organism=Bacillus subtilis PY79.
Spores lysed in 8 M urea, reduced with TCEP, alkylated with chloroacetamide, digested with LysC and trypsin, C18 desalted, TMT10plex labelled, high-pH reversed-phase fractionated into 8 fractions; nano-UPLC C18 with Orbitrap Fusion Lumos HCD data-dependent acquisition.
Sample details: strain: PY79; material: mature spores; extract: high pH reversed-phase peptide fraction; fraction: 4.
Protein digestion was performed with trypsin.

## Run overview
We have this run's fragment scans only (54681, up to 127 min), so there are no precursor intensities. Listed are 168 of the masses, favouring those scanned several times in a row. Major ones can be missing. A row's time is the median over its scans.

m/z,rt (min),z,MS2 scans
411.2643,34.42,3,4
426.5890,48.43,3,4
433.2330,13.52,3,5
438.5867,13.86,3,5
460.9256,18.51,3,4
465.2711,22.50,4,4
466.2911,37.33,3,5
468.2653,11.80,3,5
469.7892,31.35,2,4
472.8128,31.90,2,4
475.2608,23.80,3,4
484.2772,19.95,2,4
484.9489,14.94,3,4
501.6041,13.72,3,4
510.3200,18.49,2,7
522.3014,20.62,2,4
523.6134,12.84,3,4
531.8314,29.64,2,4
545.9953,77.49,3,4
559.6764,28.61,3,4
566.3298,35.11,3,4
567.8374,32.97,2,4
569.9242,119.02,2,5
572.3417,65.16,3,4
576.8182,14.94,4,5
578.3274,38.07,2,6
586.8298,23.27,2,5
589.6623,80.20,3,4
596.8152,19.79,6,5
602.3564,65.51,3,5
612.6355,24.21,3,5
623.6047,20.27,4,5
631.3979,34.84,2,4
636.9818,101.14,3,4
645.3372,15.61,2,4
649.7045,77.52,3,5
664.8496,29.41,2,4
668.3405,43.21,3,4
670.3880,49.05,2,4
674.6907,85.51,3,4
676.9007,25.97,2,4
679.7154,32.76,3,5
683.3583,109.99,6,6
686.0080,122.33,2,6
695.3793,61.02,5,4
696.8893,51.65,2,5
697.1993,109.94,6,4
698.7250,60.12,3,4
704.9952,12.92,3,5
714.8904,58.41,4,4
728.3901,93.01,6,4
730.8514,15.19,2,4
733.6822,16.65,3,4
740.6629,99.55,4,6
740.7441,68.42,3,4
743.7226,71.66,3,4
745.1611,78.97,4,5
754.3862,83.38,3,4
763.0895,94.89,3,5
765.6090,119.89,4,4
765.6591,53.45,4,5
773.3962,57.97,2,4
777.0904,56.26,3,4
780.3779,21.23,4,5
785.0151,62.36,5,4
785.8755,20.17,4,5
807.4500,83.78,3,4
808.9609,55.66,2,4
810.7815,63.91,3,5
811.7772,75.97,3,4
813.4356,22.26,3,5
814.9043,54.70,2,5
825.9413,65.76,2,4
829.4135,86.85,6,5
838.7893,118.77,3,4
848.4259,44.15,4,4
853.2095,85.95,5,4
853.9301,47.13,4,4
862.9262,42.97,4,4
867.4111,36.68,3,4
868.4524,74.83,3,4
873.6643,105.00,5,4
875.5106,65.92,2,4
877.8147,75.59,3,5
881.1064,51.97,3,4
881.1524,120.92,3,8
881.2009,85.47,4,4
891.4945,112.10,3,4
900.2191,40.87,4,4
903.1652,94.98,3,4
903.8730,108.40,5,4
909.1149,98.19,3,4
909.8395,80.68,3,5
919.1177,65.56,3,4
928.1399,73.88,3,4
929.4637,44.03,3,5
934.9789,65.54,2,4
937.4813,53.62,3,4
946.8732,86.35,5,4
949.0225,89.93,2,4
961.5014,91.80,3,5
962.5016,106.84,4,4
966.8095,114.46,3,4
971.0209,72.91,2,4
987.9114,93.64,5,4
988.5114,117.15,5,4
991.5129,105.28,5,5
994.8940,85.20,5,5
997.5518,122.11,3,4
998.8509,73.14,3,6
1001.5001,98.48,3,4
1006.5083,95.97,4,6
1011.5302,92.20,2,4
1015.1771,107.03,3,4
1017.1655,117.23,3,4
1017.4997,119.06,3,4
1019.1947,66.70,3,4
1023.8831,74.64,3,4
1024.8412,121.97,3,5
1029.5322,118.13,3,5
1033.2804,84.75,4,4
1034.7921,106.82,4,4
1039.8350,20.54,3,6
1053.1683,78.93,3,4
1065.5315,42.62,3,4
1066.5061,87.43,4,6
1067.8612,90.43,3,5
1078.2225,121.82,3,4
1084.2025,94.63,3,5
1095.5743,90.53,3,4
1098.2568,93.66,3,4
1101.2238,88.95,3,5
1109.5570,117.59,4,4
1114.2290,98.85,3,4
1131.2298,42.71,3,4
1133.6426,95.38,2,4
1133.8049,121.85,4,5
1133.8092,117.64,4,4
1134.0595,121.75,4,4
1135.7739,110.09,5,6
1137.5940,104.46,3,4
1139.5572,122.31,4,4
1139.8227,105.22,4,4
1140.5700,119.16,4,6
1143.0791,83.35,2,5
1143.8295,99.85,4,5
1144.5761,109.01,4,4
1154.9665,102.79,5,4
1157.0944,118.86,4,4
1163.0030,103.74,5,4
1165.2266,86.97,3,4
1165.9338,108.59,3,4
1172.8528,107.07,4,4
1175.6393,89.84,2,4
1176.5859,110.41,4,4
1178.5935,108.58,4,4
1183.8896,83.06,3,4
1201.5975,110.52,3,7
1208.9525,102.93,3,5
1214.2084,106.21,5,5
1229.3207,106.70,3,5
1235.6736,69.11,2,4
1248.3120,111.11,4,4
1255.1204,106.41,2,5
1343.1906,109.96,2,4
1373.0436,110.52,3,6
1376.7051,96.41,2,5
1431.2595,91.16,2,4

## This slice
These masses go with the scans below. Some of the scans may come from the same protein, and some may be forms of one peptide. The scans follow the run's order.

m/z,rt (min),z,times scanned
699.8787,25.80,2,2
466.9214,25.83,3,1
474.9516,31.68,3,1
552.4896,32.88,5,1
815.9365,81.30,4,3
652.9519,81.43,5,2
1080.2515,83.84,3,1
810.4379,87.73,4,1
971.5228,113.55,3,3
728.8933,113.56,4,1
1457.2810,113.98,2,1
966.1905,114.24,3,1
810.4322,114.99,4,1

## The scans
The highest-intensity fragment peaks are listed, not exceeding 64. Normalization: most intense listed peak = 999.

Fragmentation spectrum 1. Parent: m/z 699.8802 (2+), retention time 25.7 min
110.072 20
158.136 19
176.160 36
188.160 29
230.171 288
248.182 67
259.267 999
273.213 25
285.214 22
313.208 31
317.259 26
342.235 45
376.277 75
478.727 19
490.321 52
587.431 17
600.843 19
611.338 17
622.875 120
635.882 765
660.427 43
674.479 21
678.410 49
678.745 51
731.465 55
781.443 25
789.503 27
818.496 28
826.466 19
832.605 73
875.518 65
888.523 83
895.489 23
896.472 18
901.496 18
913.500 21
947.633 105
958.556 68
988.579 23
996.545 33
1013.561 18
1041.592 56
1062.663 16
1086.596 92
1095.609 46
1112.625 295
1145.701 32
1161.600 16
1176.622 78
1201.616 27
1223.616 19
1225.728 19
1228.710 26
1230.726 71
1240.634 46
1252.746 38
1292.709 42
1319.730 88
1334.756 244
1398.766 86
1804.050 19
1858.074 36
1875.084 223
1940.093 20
Peaks accounted for: y1 (376.277), y2 (490.321), y4 (660.427), y5 (731.465), y6 (818.496), y7 (875.518), y8-CH4SO (958.556), whole tag (230.171)
What it could be:
- [TMT6plex]-M[Oxidation]M[Oxidation]GSAGLNK[TMT6plex]	90%
Source protein: Uncharacterized protein YwdI (ywdI, P39617)

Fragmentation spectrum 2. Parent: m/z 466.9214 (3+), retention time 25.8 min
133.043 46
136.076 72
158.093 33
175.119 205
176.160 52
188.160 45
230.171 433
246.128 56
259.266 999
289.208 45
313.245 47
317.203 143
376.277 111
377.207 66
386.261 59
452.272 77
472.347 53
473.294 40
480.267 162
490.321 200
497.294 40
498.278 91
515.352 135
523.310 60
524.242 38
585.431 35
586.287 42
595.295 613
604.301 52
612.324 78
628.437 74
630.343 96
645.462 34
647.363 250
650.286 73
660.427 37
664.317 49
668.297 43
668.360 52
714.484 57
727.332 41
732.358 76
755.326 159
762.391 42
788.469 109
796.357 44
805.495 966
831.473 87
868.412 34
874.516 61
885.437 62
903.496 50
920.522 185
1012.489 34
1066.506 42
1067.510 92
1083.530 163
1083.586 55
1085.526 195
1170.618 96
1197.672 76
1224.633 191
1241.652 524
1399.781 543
The same neutral mass as scan 1, at another charge and at about the same time. Recurring here: that scan's y1, y2 and y4.
Peaks accounted for: y1 (376.277), y2 (490.321), y4 (660.427), b1 (377.207), b2 (524.242), b4 (668.297), b6 (796.357), y2-NH3 (473.294), b4-CH4SO (604.301), b4-H2O (650.286), b6-CH4SO (732.358), whole tag (230.171)
What it could be:
- [TMT6plex]-M[Oxidation]M[Oxidation]GSAGLNK[TMT6plex]	90%
Source protein: Uncharacterized protein YwdI (ywdI, P39617)

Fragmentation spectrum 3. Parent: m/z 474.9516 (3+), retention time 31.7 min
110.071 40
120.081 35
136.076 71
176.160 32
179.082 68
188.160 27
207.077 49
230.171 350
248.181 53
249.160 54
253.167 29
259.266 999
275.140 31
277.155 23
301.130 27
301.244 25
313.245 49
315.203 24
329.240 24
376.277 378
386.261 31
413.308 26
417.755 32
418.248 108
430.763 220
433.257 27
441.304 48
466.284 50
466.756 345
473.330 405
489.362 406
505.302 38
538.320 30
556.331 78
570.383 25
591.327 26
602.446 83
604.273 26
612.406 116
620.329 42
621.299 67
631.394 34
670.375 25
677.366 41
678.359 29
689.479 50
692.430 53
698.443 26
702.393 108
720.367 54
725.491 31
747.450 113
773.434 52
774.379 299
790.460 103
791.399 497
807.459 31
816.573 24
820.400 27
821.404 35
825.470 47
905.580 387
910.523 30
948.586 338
Peaks accounted for: y1 (376.277), y2 (489.362), y3 (602.446), y4 (689.479), b2 (505.302), b3 (620.329), b5 (821.404), b2-CH4SO (441.304), b3-CH4SO (556.331), b4-CH4SO (670.375), whole tag (230.171)
What it could be:
- M[Oxidation]K[TMT6plex]DNSLLK[TMT6plex]	90%
Source protein: Uncharacterized protein YqhY (yqhY, P54519)

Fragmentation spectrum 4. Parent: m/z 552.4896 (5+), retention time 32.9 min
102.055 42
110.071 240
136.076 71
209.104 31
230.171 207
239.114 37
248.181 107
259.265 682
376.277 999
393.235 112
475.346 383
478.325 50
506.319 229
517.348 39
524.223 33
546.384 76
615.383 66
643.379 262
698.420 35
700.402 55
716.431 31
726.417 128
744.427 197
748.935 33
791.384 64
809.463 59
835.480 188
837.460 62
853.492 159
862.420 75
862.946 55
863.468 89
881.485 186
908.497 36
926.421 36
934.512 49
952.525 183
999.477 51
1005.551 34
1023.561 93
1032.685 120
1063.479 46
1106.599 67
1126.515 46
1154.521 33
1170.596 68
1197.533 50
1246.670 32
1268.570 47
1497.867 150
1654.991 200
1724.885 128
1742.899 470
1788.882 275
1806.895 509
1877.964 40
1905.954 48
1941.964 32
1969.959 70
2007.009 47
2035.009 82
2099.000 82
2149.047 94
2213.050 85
Peaks accounted for: y1 (376.277), y2 (475.346), y3 (546.384), b1 (393.235), b2 (506.319), b3 (643.379), b4 (744.427), b5 (881.485), b6 (952.525), b7 (1023.561), b8 (1170.596), b13 (1806.895), b14 (1969.959), b15 (2099.000), b16 (2213.050), y13-CH4SO (1742.899), b4-H2O (726.417), b5-H2O (863.468), b6-H2O (934.512), b7-H2O (1005.551), b8-CH4SO (1106.599), b13-H2O (1788.882), b14-CH4SO (1905.954), b15-CH4SO (2035.009), b16-CH4SO (2149.047), a2 (478.325), a3 (615.383), a4 (716.431), a5 (853.492), a14 (1941.964), internal HA (209.104), internal HT (239.114), internal HRDD (524.223), immonium E (102.055), immonium H (110.071), immonium Y (136.076), whole tag (230.171)
What it could be:
- [TMT6plex]-YIHTHAAM[Oxidation]LHRDDYENAVK[TMT6plex]	99%
Source protein: Putative aminopeptidase YsdC (ysdC, P94521)

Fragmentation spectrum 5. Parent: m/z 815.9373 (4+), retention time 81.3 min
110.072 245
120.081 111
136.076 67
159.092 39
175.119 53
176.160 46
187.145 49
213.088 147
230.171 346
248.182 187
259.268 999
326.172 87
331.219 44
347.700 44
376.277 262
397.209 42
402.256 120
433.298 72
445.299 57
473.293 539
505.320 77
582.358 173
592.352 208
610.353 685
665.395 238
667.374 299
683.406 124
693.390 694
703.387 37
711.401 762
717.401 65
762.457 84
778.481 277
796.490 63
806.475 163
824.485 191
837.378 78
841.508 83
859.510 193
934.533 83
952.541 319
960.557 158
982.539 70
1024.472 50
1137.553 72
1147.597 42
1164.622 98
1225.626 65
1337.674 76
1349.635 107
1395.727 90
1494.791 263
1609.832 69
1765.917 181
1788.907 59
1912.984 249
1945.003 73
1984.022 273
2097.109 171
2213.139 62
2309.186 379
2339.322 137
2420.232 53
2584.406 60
Peaks accounted for: y1 (376.277), y2 (505.320), y3 (592.352), y5 (762.457), y6 (859.510), y7 (960.557), y10 (1225.626), y12 (1395.727), y13 (1494.791), y14 (1609.832), y16 (1765.917), y17 (1912.984), y18 (1984.022), y19 (2097.109), y21 (2309.186), b1 (331.219), b2 (402.256), b3 (473.293), b4 (610.353), b5 (711.401), b6 (824.485), b7 (952.541), b9 (1164.622), y9-NH3 (1137.553), y22-NH3 (2420.232), b5-H2O (693.390), b6-H2O (806.475), b7-H2O (934.533), b9-NH3 (1147.597), a3 (445.299), a4 (582.358), a5 (683.406), a6 (796.490), internal PD (213.088), internal PDI (326.172), internal PDIA (397.209), immonium H (110.072), immonium F (120.081), whole tag (230.171)
What it could be:
- [TMT6plex]-TAAHTIQPDIAFGVDVGIAGDTPGISEK[TMT6plex], carrying a sodium ion in place of a proton (+21.982 Da) at an undetermined site	90%
Source protein: Putative aminopeptidase YsdC (ysdC, P94521)

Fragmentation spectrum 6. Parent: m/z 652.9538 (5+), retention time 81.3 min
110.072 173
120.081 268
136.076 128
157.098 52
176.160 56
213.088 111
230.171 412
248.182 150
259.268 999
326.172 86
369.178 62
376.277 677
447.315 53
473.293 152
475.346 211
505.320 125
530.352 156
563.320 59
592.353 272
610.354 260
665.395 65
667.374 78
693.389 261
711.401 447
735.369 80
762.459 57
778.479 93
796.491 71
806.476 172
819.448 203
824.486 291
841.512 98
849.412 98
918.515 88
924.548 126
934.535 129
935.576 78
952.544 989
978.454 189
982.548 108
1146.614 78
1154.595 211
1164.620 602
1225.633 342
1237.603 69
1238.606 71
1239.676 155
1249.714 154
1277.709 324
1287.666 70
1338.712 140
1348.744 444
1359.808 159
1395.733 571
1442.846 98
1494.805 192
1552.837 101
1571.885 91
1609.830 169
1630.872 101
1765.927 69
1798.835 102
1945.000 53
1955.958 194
Same neutral mass as scan 5, at another charge and at about the same time. The peaks in common include that scan's y2, y3, y5, y10, y12, y13, y14 and y16.
Peaks accounted for: y1 (376.277), y2 (505.320), y3 (592.353), y5 (762.459), y9 (1154.595), y10 (1225.633), y11 (1338.712), y12 (1395.733), y13 (1494.805), y14 (1609.830), y16 (1765.927), b3 (473.293), b4 (610.354), b5 (711.401), b6 (824.486), b7 (952.544), b9 (1164.620), b10 (1277.709), b11 (1348.744), b13 (1552.837), b5-H2O (693.389), b6-H2O (806.476), b7-H2O (934.535), b9-H2O (1146.614), a6 (796.491), a7 (924.548), a10 (1249.714), prec²⁺ (1630.872), internal GV (157.098), internal PD (213.088), internal PDI (326.172), immonium H (110.072), immonium F (120.081), whole tag (230.171)
What it could be:
- [TMT6plex]-TAAHTIQPDIAFGVDVGIAGDTPGISEK[TMT6plex] with a sodium ion in place of a proton (+21.982 Da); the site is not settled	90%
Source protein: Putative aminopeptidase YsdC (ysdC, P94521)

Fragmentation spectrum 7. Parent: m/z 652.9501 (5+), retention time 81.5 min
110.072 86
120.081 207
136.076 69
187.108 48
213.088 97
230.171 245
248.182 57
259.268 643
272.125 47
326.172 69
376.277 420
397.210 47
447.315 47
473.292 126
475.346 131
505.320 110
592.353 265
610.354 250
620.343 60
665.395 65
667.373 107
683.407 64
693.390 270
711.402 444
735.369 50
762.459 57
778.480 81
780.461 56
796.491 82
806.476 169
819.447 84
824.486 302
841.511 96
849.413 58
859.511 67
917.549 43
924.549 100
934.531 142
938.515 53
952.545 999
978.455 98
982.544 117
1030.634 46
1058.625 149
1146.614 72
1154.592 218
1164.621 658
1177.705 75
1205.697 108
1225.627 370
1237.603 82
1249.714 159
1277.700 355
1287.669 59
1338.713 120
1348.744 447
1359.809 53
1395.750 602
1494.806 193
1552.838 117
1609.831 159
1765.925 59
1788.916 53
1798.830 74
Same neutral mass as scan 5, at another charge and at about the same time. Recurring here: scan 5's y2, y3, y5, y6, y10, y13, y14 and y16.
Peaks accounted for: y1 (376.277), y2 (505.320), y3 (592.353), y5 (762.459), y6 (859.511), y9 (1154.592), y10 (1225.627), y11 (1338.713), y13 (1494.806), y14 (1609.831), y16 (1765.925), b3 (473.292), b4 (610.354), b5 (711.402), b6 (824.486), b7 (952.545), b9 (1164.621), b10 (1277.700), b11 (1348.744), b13 (1552.838), b5-H2O (693.390), b6-H2O (806.476), b7-H2O (934.531), b9-H2O (1146.614), a5 (683.407), a6 (796.491), a7 (924.549), a10 (1249.714), internal PD (213.088), internal GVD (272.125), internal PDI (326.172), internal PDIA (397.210), immonium H (110.072), immonium F (120.081), whole tag (230.171)
What it could be:
- [TMT6plex]-TAAHTIQPDIAFGVDVGIAGDTPGISEK[TMT6plex], carrying a sodium ion in place of a proton (+21.982 Da) at an undetermined site	90%
Source protein: Putative aminopeptidase YsdC (ysdC, P94521)

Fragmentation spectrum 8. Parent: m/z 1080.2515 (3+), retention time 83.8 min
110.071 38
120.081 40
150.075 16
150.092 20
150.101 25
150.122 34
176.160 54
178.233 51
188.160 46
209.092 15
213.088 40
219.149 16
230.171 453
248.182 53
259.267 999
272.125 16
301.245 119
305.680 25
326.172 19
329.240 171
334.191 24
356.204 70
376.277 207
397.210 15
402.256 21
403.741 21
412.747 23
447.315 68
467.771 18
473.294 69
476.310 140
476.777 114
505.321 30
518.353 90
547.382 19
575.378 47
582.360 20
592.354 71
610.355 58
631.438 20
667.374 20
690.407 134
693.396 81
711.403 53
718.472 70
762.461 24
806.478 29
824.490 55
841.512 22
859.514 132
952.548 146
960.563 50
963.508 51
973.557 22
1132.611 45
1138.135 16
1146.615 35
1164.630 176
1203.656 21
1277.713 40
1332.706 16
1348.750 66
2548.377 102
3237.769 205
Compared with scan 7, the neutral mass is about 21.98 Da lighter. Shared peaks include that scan's b9, b10, b11, y1, y2, y3, y5 and y6. Shifted by that mass: that scan's y9 to 1132.611, y10 to 1203.656.
Peaks accounted for: y1 (376.277), y2 (505.321), y3 (592.354), y5 (762.461), y6 (859.514), y7 (960.563), y9 (1132.611), y10 (1203.656), b2 (402.256), b3 (473.294), b4 (610.355), b4²⁺ (305.680), b5 (711.403), b5²⁺ (356.204), b6 (824.490), b6²⁺ (412.747), b7 (952.548), b7²⁺ (476.777), b9 (1164.630), b10 (1277.713), b11 (1348.750), b5-H2O (693.396), b6-H2O (806.478), b6-H2O²⁺ (403.741), b7-H2O²⁺ (467.771), b9-H2O (1146.615), a4 (582.360), internal GVD (272.125), internal PDI (326.172), internal PDIA (397.210), immonium H (110.071), immonium F (120.081), whole tag (230.171)
What it could be:
- [TMT6plex]-TAAHTIQPDIAFGVDVGIAGDTPGISEK[TMT6plex]	99%
Source protein: Putative aminopeptidase YsdC (ysdC, P94521)

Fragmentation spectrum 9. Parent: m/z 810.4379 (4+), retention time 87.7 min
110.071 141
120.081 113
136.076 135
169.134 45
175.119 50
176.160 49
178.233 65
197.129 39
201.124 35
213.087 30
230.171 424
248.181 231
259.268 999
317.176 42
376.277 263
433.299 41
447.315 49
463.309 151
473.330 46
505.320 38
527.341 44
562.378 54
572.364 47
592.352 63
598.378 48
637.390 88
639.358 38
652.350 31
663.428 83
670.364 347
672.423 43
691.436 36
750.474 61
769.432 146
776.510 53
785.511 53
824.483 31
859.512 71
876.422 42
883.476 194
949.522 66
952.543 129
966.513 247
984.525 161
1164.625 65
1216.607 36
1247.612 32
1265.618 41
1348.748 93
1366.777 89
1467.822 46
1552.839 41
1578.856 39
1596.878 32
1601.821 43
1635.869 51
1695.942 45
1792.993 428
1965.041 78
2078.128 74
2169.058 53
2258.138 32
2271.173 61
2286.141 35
Same neutral mass as scan 8, in a different charge state, but 4 min later. Shared peaks include that scan's b6, b7, b9, b11, y1, y2, y3 and y6.
Peaks accounted for: y1 (376.277), y2 (505.320), y3 (592.352), y6 (859.512), b6 (824.483), b7 (952.543), b9 (1164.625), b10²⁺ (639.358), b11 (1348.748), b13 (1552.839), immonium H (110.071), immonium F (120.081), whole tag (230.171)
What it could be:
- [TMT6plex]-TAAHTIQPDIAFGVDVGIAGDTPGISEK[TMT6plex]	90%
Source protein: Putative aminopeptidase YsdC (ysdC, P94521)

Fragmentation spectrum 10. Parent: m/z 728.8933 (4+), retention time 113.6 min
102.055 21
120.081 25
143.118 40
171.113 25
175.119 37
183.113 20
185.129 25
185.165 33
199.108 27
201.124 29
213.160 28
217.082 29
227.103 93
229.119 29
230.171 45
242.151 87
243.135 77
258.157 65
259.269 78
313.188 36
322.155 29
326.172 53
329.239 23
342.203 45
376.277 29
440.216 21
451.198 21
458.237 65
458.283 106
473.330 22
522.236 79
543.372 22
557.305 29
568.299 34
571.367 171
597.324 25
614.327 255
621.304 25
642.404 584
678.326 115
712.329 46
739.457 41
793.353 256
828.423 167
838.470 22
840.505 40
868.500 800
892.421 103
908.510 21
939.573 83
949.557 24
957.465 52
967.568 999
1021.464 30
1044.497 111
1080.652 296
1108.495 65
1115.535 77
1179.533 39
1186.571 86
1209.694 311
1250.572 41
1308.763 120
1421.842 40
Peaks accounted for: y1 (175.119), y2 (322.155), y3 (451.198), y4 (522.236), y5 (621.304), y6 (678.326), y7 (793.353), y8 (892.421), y9 (1021.464), y10 (1108.495), y11 (1179.533), y12 (1250.572), b1 (329.239), b2 (458.283), b3 (571.367), b4 (642.404), b5 (739.457), b6 (868.500), b7 (967.568), b8 (1080.652), b9 (1209.694), b10 (1308.763), b11 (1421.842), y2-CH4SO (258.157), y4-CH4SO (458.237), y5-CH4SO (557.305), y6-CH4SO (614.327), y8-CH4SO (828.423), y9-CH4SO (957.465), y10-CH4SO (1044.497), y11-CH4SO (1115.535), y12-CH4SO (1186.571), b7-H2O (949.557), a3 (543.372), a6 (840.505), a7 (939.573), internal GI-CO (143.118), internal GI (171.113), internal IA (185.129), internal VI-CO (185.165), internal PE-CO (199.108), internal EV-CO (201.124), internal VI (213.160), internal SE (217.082), internal PE (227.103), internal EV (229.119), internal IAG (242.151), internal EI (243.135), internal AGIA (313.188), internal PEV (326.172), internal EVI (342.203), internal PEVIE (568.299), immonium E (102.055), whole tag (230.171)
What it could be:
- [TMT6plex]-VEIAPEVIEVIAGIAASEVDGVAEM[Oxidation]R	99%
Source protein: Uncharacterized protein YqhY (yqhY, P54519)

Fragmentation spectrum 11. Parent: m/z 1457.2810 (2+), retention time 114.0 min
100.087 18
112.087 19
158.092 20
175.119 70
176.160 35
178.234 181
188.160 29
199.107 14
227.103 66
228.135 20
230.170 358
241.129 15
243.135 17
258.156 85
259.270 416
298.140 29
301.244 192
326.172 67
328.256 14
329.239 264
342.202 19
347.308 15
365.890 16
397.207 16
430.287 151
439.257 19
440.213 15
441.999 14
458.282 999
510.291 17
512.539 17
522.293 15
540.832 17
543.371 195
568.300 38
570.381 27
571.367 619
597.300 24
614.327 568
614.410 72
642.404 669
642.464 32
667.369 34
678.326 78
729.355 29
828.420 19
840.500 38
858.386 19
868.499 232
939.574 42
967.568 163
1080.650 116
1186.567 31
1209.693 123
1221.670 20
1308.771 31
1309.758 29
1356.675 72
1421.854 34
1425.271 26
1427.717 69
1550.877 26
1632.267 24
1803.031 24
Peaks accounted for: y1 (175.119), y6 (678.326), b1 (329.239), b2 (458.282), b3 (571.367), b4 (642.404), b6 (868.499), b7 (967.568), b8 (1080.650), b9 (1209.693), b10 (1308.771), b11 (1421.854), y1-NH3 (158.092), y2-CH4SO (258.156), y6-CH4SO (614.327), y7-CH4SO (729.355), y8-CH4SO (828.420), y12-CH4SO (1186.567), y14-CH4SO (1356.675), y15-CH4SO (1427.717), a1 (301.244), a2 (430.287), a3 (543.371), a4 (614.410), a6 (840.500), a7 (939.574), internal PE-CO (199.107), internal PE (227.103), internal GVA (228.135), internal EI (243.135), internal APE (298.140), internal PEV (326.172), internal EVI (342.202), internal APEV (397.207), internal PEVI (439.257), internal PEVIE (568.300), internal PEVIEV (667.369), immonium R-NH3 (112.087), whole tag (230.170)
What it could be:
- [TMT6plex]-VEIAPEVIEVIAGIAASEVDGVAEM[Oxidation]R via the M+1 peak	90%
Source protein: Uncharacterized protein YqhY (yqhY, P54519)

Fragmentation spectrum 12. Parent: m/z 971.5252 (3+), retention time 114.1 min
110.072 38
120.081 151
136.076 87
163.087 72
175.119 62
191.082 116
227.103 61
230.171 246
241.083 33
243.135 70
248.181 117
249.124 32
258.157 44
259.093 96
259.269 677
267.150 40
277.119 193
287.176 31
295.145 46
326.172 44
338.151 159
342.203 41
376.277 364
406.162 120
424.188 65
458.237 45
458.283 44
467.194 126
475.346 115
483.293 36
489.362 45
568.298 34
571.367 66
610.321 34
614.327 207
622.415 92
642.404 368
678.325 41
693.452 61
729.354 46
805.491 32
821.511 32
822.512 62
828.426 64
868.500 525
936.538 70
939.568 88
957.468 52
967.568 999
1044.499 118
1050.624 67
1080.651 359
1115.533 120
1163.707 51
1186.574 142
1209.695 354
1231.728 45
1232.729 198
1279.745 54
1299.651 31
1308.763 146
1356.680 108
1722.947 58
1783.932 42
The same neutral mass as scan 10, at another charge. The peaks in common include that scan's b4, b6, b7, b8, b9, b10, y1 and y6.
Peaks accounted for: y1 (175.119), y6 (678.325), b2 (458.283), b3 (571.367), b4 (642.404), b6 (868.500), b7 (967.568), b8 (1080.651), b9 (1209.695), b10 (1308.763), y2-CH4SO (258.157), y4-CH4SO (458.237), y6-CH4SO (614.327), y7-CH4SO (729.354), y8-CH4SO (828.426), y9-CH4SO (957.468), y10-CH4SO (1044.499), y11-CH4SO (1115.533), y12-CH4SO (1186.574), y13-CH4SO (1299.651), y14-CH4SO (1356.680), a7 (939.568), internal PEV (326.172), internal EVI (342.203), internal PEVIE (568.298), whole tag (230.171)
What it could be:
- [TMT6plex]-VEIAPEVIEVIAGIAASEVDGVAEM[Oxidation]R	90%
Source protein: Uncharacterized protein YqhY (yqhY, P54519)

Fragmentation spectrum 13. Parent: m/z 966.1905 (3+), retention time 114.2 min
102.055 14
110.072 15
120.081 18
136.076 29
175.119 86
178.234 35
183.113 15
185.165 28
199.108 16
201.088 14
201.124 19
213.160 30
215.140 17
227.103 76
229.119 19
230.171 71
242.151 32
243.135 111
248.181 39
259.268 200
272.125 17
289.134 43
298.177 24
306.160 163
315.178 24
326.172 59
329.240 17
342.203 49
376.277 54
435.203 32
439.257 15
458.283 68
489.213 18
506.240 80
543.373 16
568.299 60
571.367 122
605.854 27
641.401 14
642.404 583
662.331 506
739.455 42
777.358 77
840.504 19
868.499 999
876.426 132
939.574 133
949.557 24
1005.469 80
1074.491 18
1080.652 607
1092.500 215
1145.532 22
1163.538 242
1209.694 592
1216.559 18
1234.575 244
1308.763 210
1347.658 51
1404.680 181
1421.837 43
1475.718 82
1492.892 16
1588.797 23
Relative to scan 10, this peptide measures about 15.99 Da lighter. Shared peaks include scan 10's b4, b5, b6, b8, b9, b10, b11 and y1. Shifted by that mass: scan 10's y2 to 306.160, y3 to 435.203, y4 to 506.240, y6 to 662.331, y7 to 777.358.
Peaks accounted for: y1 (175.119), y2 (306.160), y3 (435.203), y4 (506.240), y6 (662.331), y7 (777.358), y8 (876.426), y9 (1005.469), y10 (1092.500), y11 (1163.538), y12 (1234.575), y13 (1347.658), y14 (1404.680), y15 (1475.718), y16 (1588.797), b1 (329.240), b2 (458.283), b3 (571.367), b4 (642.404), b5 (739.455), b6 (868.499), b8 (1080.652), b9 (1209.694), b10 (1308.763), b11 (1421.837), b12 (1492.892), y2-NH3 (289.134), y4-NH3 (489.213), y10-H2O (1074.491), y11-H2O (1145.532), y12-H2O (1216.559), b7-H2O (949.557), a3 (543.373), a6 (840.504), internal VI-CO (185.165), internal PE-CO (199.108), internal AE (201.088), internal EV-CO (201.124), internal VI (213.160), internal EI-CO (215.140), internal PE (227.103), internal EV (229.119), internal IAG (242.151), internal EI (243.135), internal VDG (272.125), internal PEV (326.172), internal EVI (342.203), internal PEVI (439.257), internal PEVIE (568.299), immonium E (102.055), whole tag (230.171)
What it could be:
- [TMT6plex]-VEIAPEVIEVIAGIAASEVDGVAEMR	99%
Source protein: Uncharacterized protein YqhY (yqhY, P54519)

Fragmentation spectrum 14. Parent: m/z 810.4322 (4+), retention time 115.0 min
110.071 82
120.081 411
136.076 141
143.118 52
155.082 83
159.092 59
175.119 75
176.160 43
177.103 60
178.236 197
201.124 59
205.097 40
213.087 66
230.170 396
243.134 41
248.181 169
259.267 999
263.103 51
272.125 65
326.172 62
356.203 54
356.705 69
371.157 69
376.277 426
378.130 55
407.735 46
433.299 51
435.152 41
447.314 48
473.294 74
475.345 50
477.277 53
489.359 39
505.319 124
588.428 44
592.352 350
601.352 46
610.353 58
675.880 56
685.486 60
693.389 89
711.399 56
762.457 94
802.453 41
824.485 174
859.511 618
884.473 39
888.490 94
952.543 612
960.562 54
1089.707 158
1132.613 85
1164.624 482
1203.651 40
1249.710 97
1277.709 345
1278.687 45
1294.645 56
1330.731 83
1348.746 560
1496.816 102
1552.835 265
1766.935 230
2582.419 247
Same precursor as scan 9, but 27 min later. The peaks in common include that scan's b7, b9, b11, b13, y1, y2, y3 and y6.
Peaks accounted for: y1 (376.277), y2 (505.319), y3 (592.352), y5 (762.457), y6 (859.511), y7 (960.562), y9 (1132.613), y10 (1203.651), b3 (473.294), b4 (610.353), b5 (711.399), b5²⁺ (356.203), b6 (824.485), b7 (952.543), b9 (1164.624), b10 (1277.709), b11 (1348.746), b13 (1552.835), b15 (1766.935), b5-H2O (693.389), b11-H2O (1330.731), a10 (1249.710), internal PG (155.082), internal FG-CO (177.103), internal IS (201.124), internal FG (205.097), internal PD (213.087), internal GVD (272.125), internal PDI (326.172), internal GDTP (371.157), immonium H (110.071), immonium F (120.081), whole tag (230.170)
What it could be:
- [TMT6plex]-TAAHTIQPDIAFGVDVGIAGDTPGISEK[TMT6plex]	90%
Source protein: Putative aminopeptidase YsdC (ysdC, P94521)

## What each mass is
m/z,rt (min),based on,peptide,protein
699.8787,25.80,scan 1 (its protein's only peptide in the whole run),[TMT6plex]-M[Oxidation]M[Oxidation]GSAGLNK[TMT6plex],ywdI (rests on one peptide)
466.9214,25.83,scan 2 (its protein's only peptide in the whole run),[TMT6plex]-M[Oxidation]M[Oxidation]GSAGLNK[TMT6plex],ywdI (rests on one peptide)
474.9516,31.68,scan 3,M[Oxidation]K[TMT6plex]DNSLLK[TMT6plex],yqhY
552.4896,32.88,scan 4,[TMT6plex]-YIHTHAAM[Oxidation]LHRDDYENAVK[TMT6plex],ysdC
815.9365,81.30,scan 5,[TMT6plex]-TAAHTIQPDIAFGVDVGIAGDTPGISEK[TMT6plex] with a sodium ion in place of a proton (+21.982 Da) (unlocalised),ysdC
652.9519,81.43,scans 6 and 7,[TMT6plex]-TAAHTIQPDIAFGVDVGIAGDTPGISEK[TMT6plex] with a sodium ion in place of a proton (+21.982 Da) (unlocalised),ysdC
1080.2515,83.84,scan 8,[TMT6plex]-TAAHTIQPDIAFGVDVGIAGDTPGISEK[TMT6plex],ysdC
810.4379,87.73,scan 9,[TMT6plex]-TAAHTIQPDIAFGVDVGIAGDTPGISEK[TMT6plex],ysdC
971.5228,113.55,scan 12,[TMT6plex]-VEIAPEVIEVIAGIAASEVDGVAEM[Oxidation]R,yqhY
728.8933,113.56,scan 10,[TMT6plex]-VEIAPEVIEVIAGIAASEVDGVAEM[Oxidation]R,yqhY
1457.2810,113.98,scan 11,[TMT6plex]-VEIAPEVIEVIAGIAASEVDGVAEM[Oxidation]R via the M+1 peak,yqhY
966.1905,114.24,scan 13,[TMT6plex]-VEIAPEVIEVIAGIAASEVDGVAEMR,yqhY
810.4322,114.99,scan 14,[TMT6plex]-TAAHTIQPDIAFGVDVGIAGDTPGISEK[TMT6plex],ysdC

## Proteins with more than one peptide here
- Scans 3, 10, 11, 12 and 13: 2 peptides of Uncharacterized protein YqhY (yqhY, P54519). These scans cover residues 1-8 and 19-44 of its 135 residues.
- Scans 4, 5, 6, 7, 8, 9 and 14: 2 peptides of Putative aminopeptidase YsdC (ysdC, P94521). These scans cover residues 223-250 and 323-341 of its 361 residues.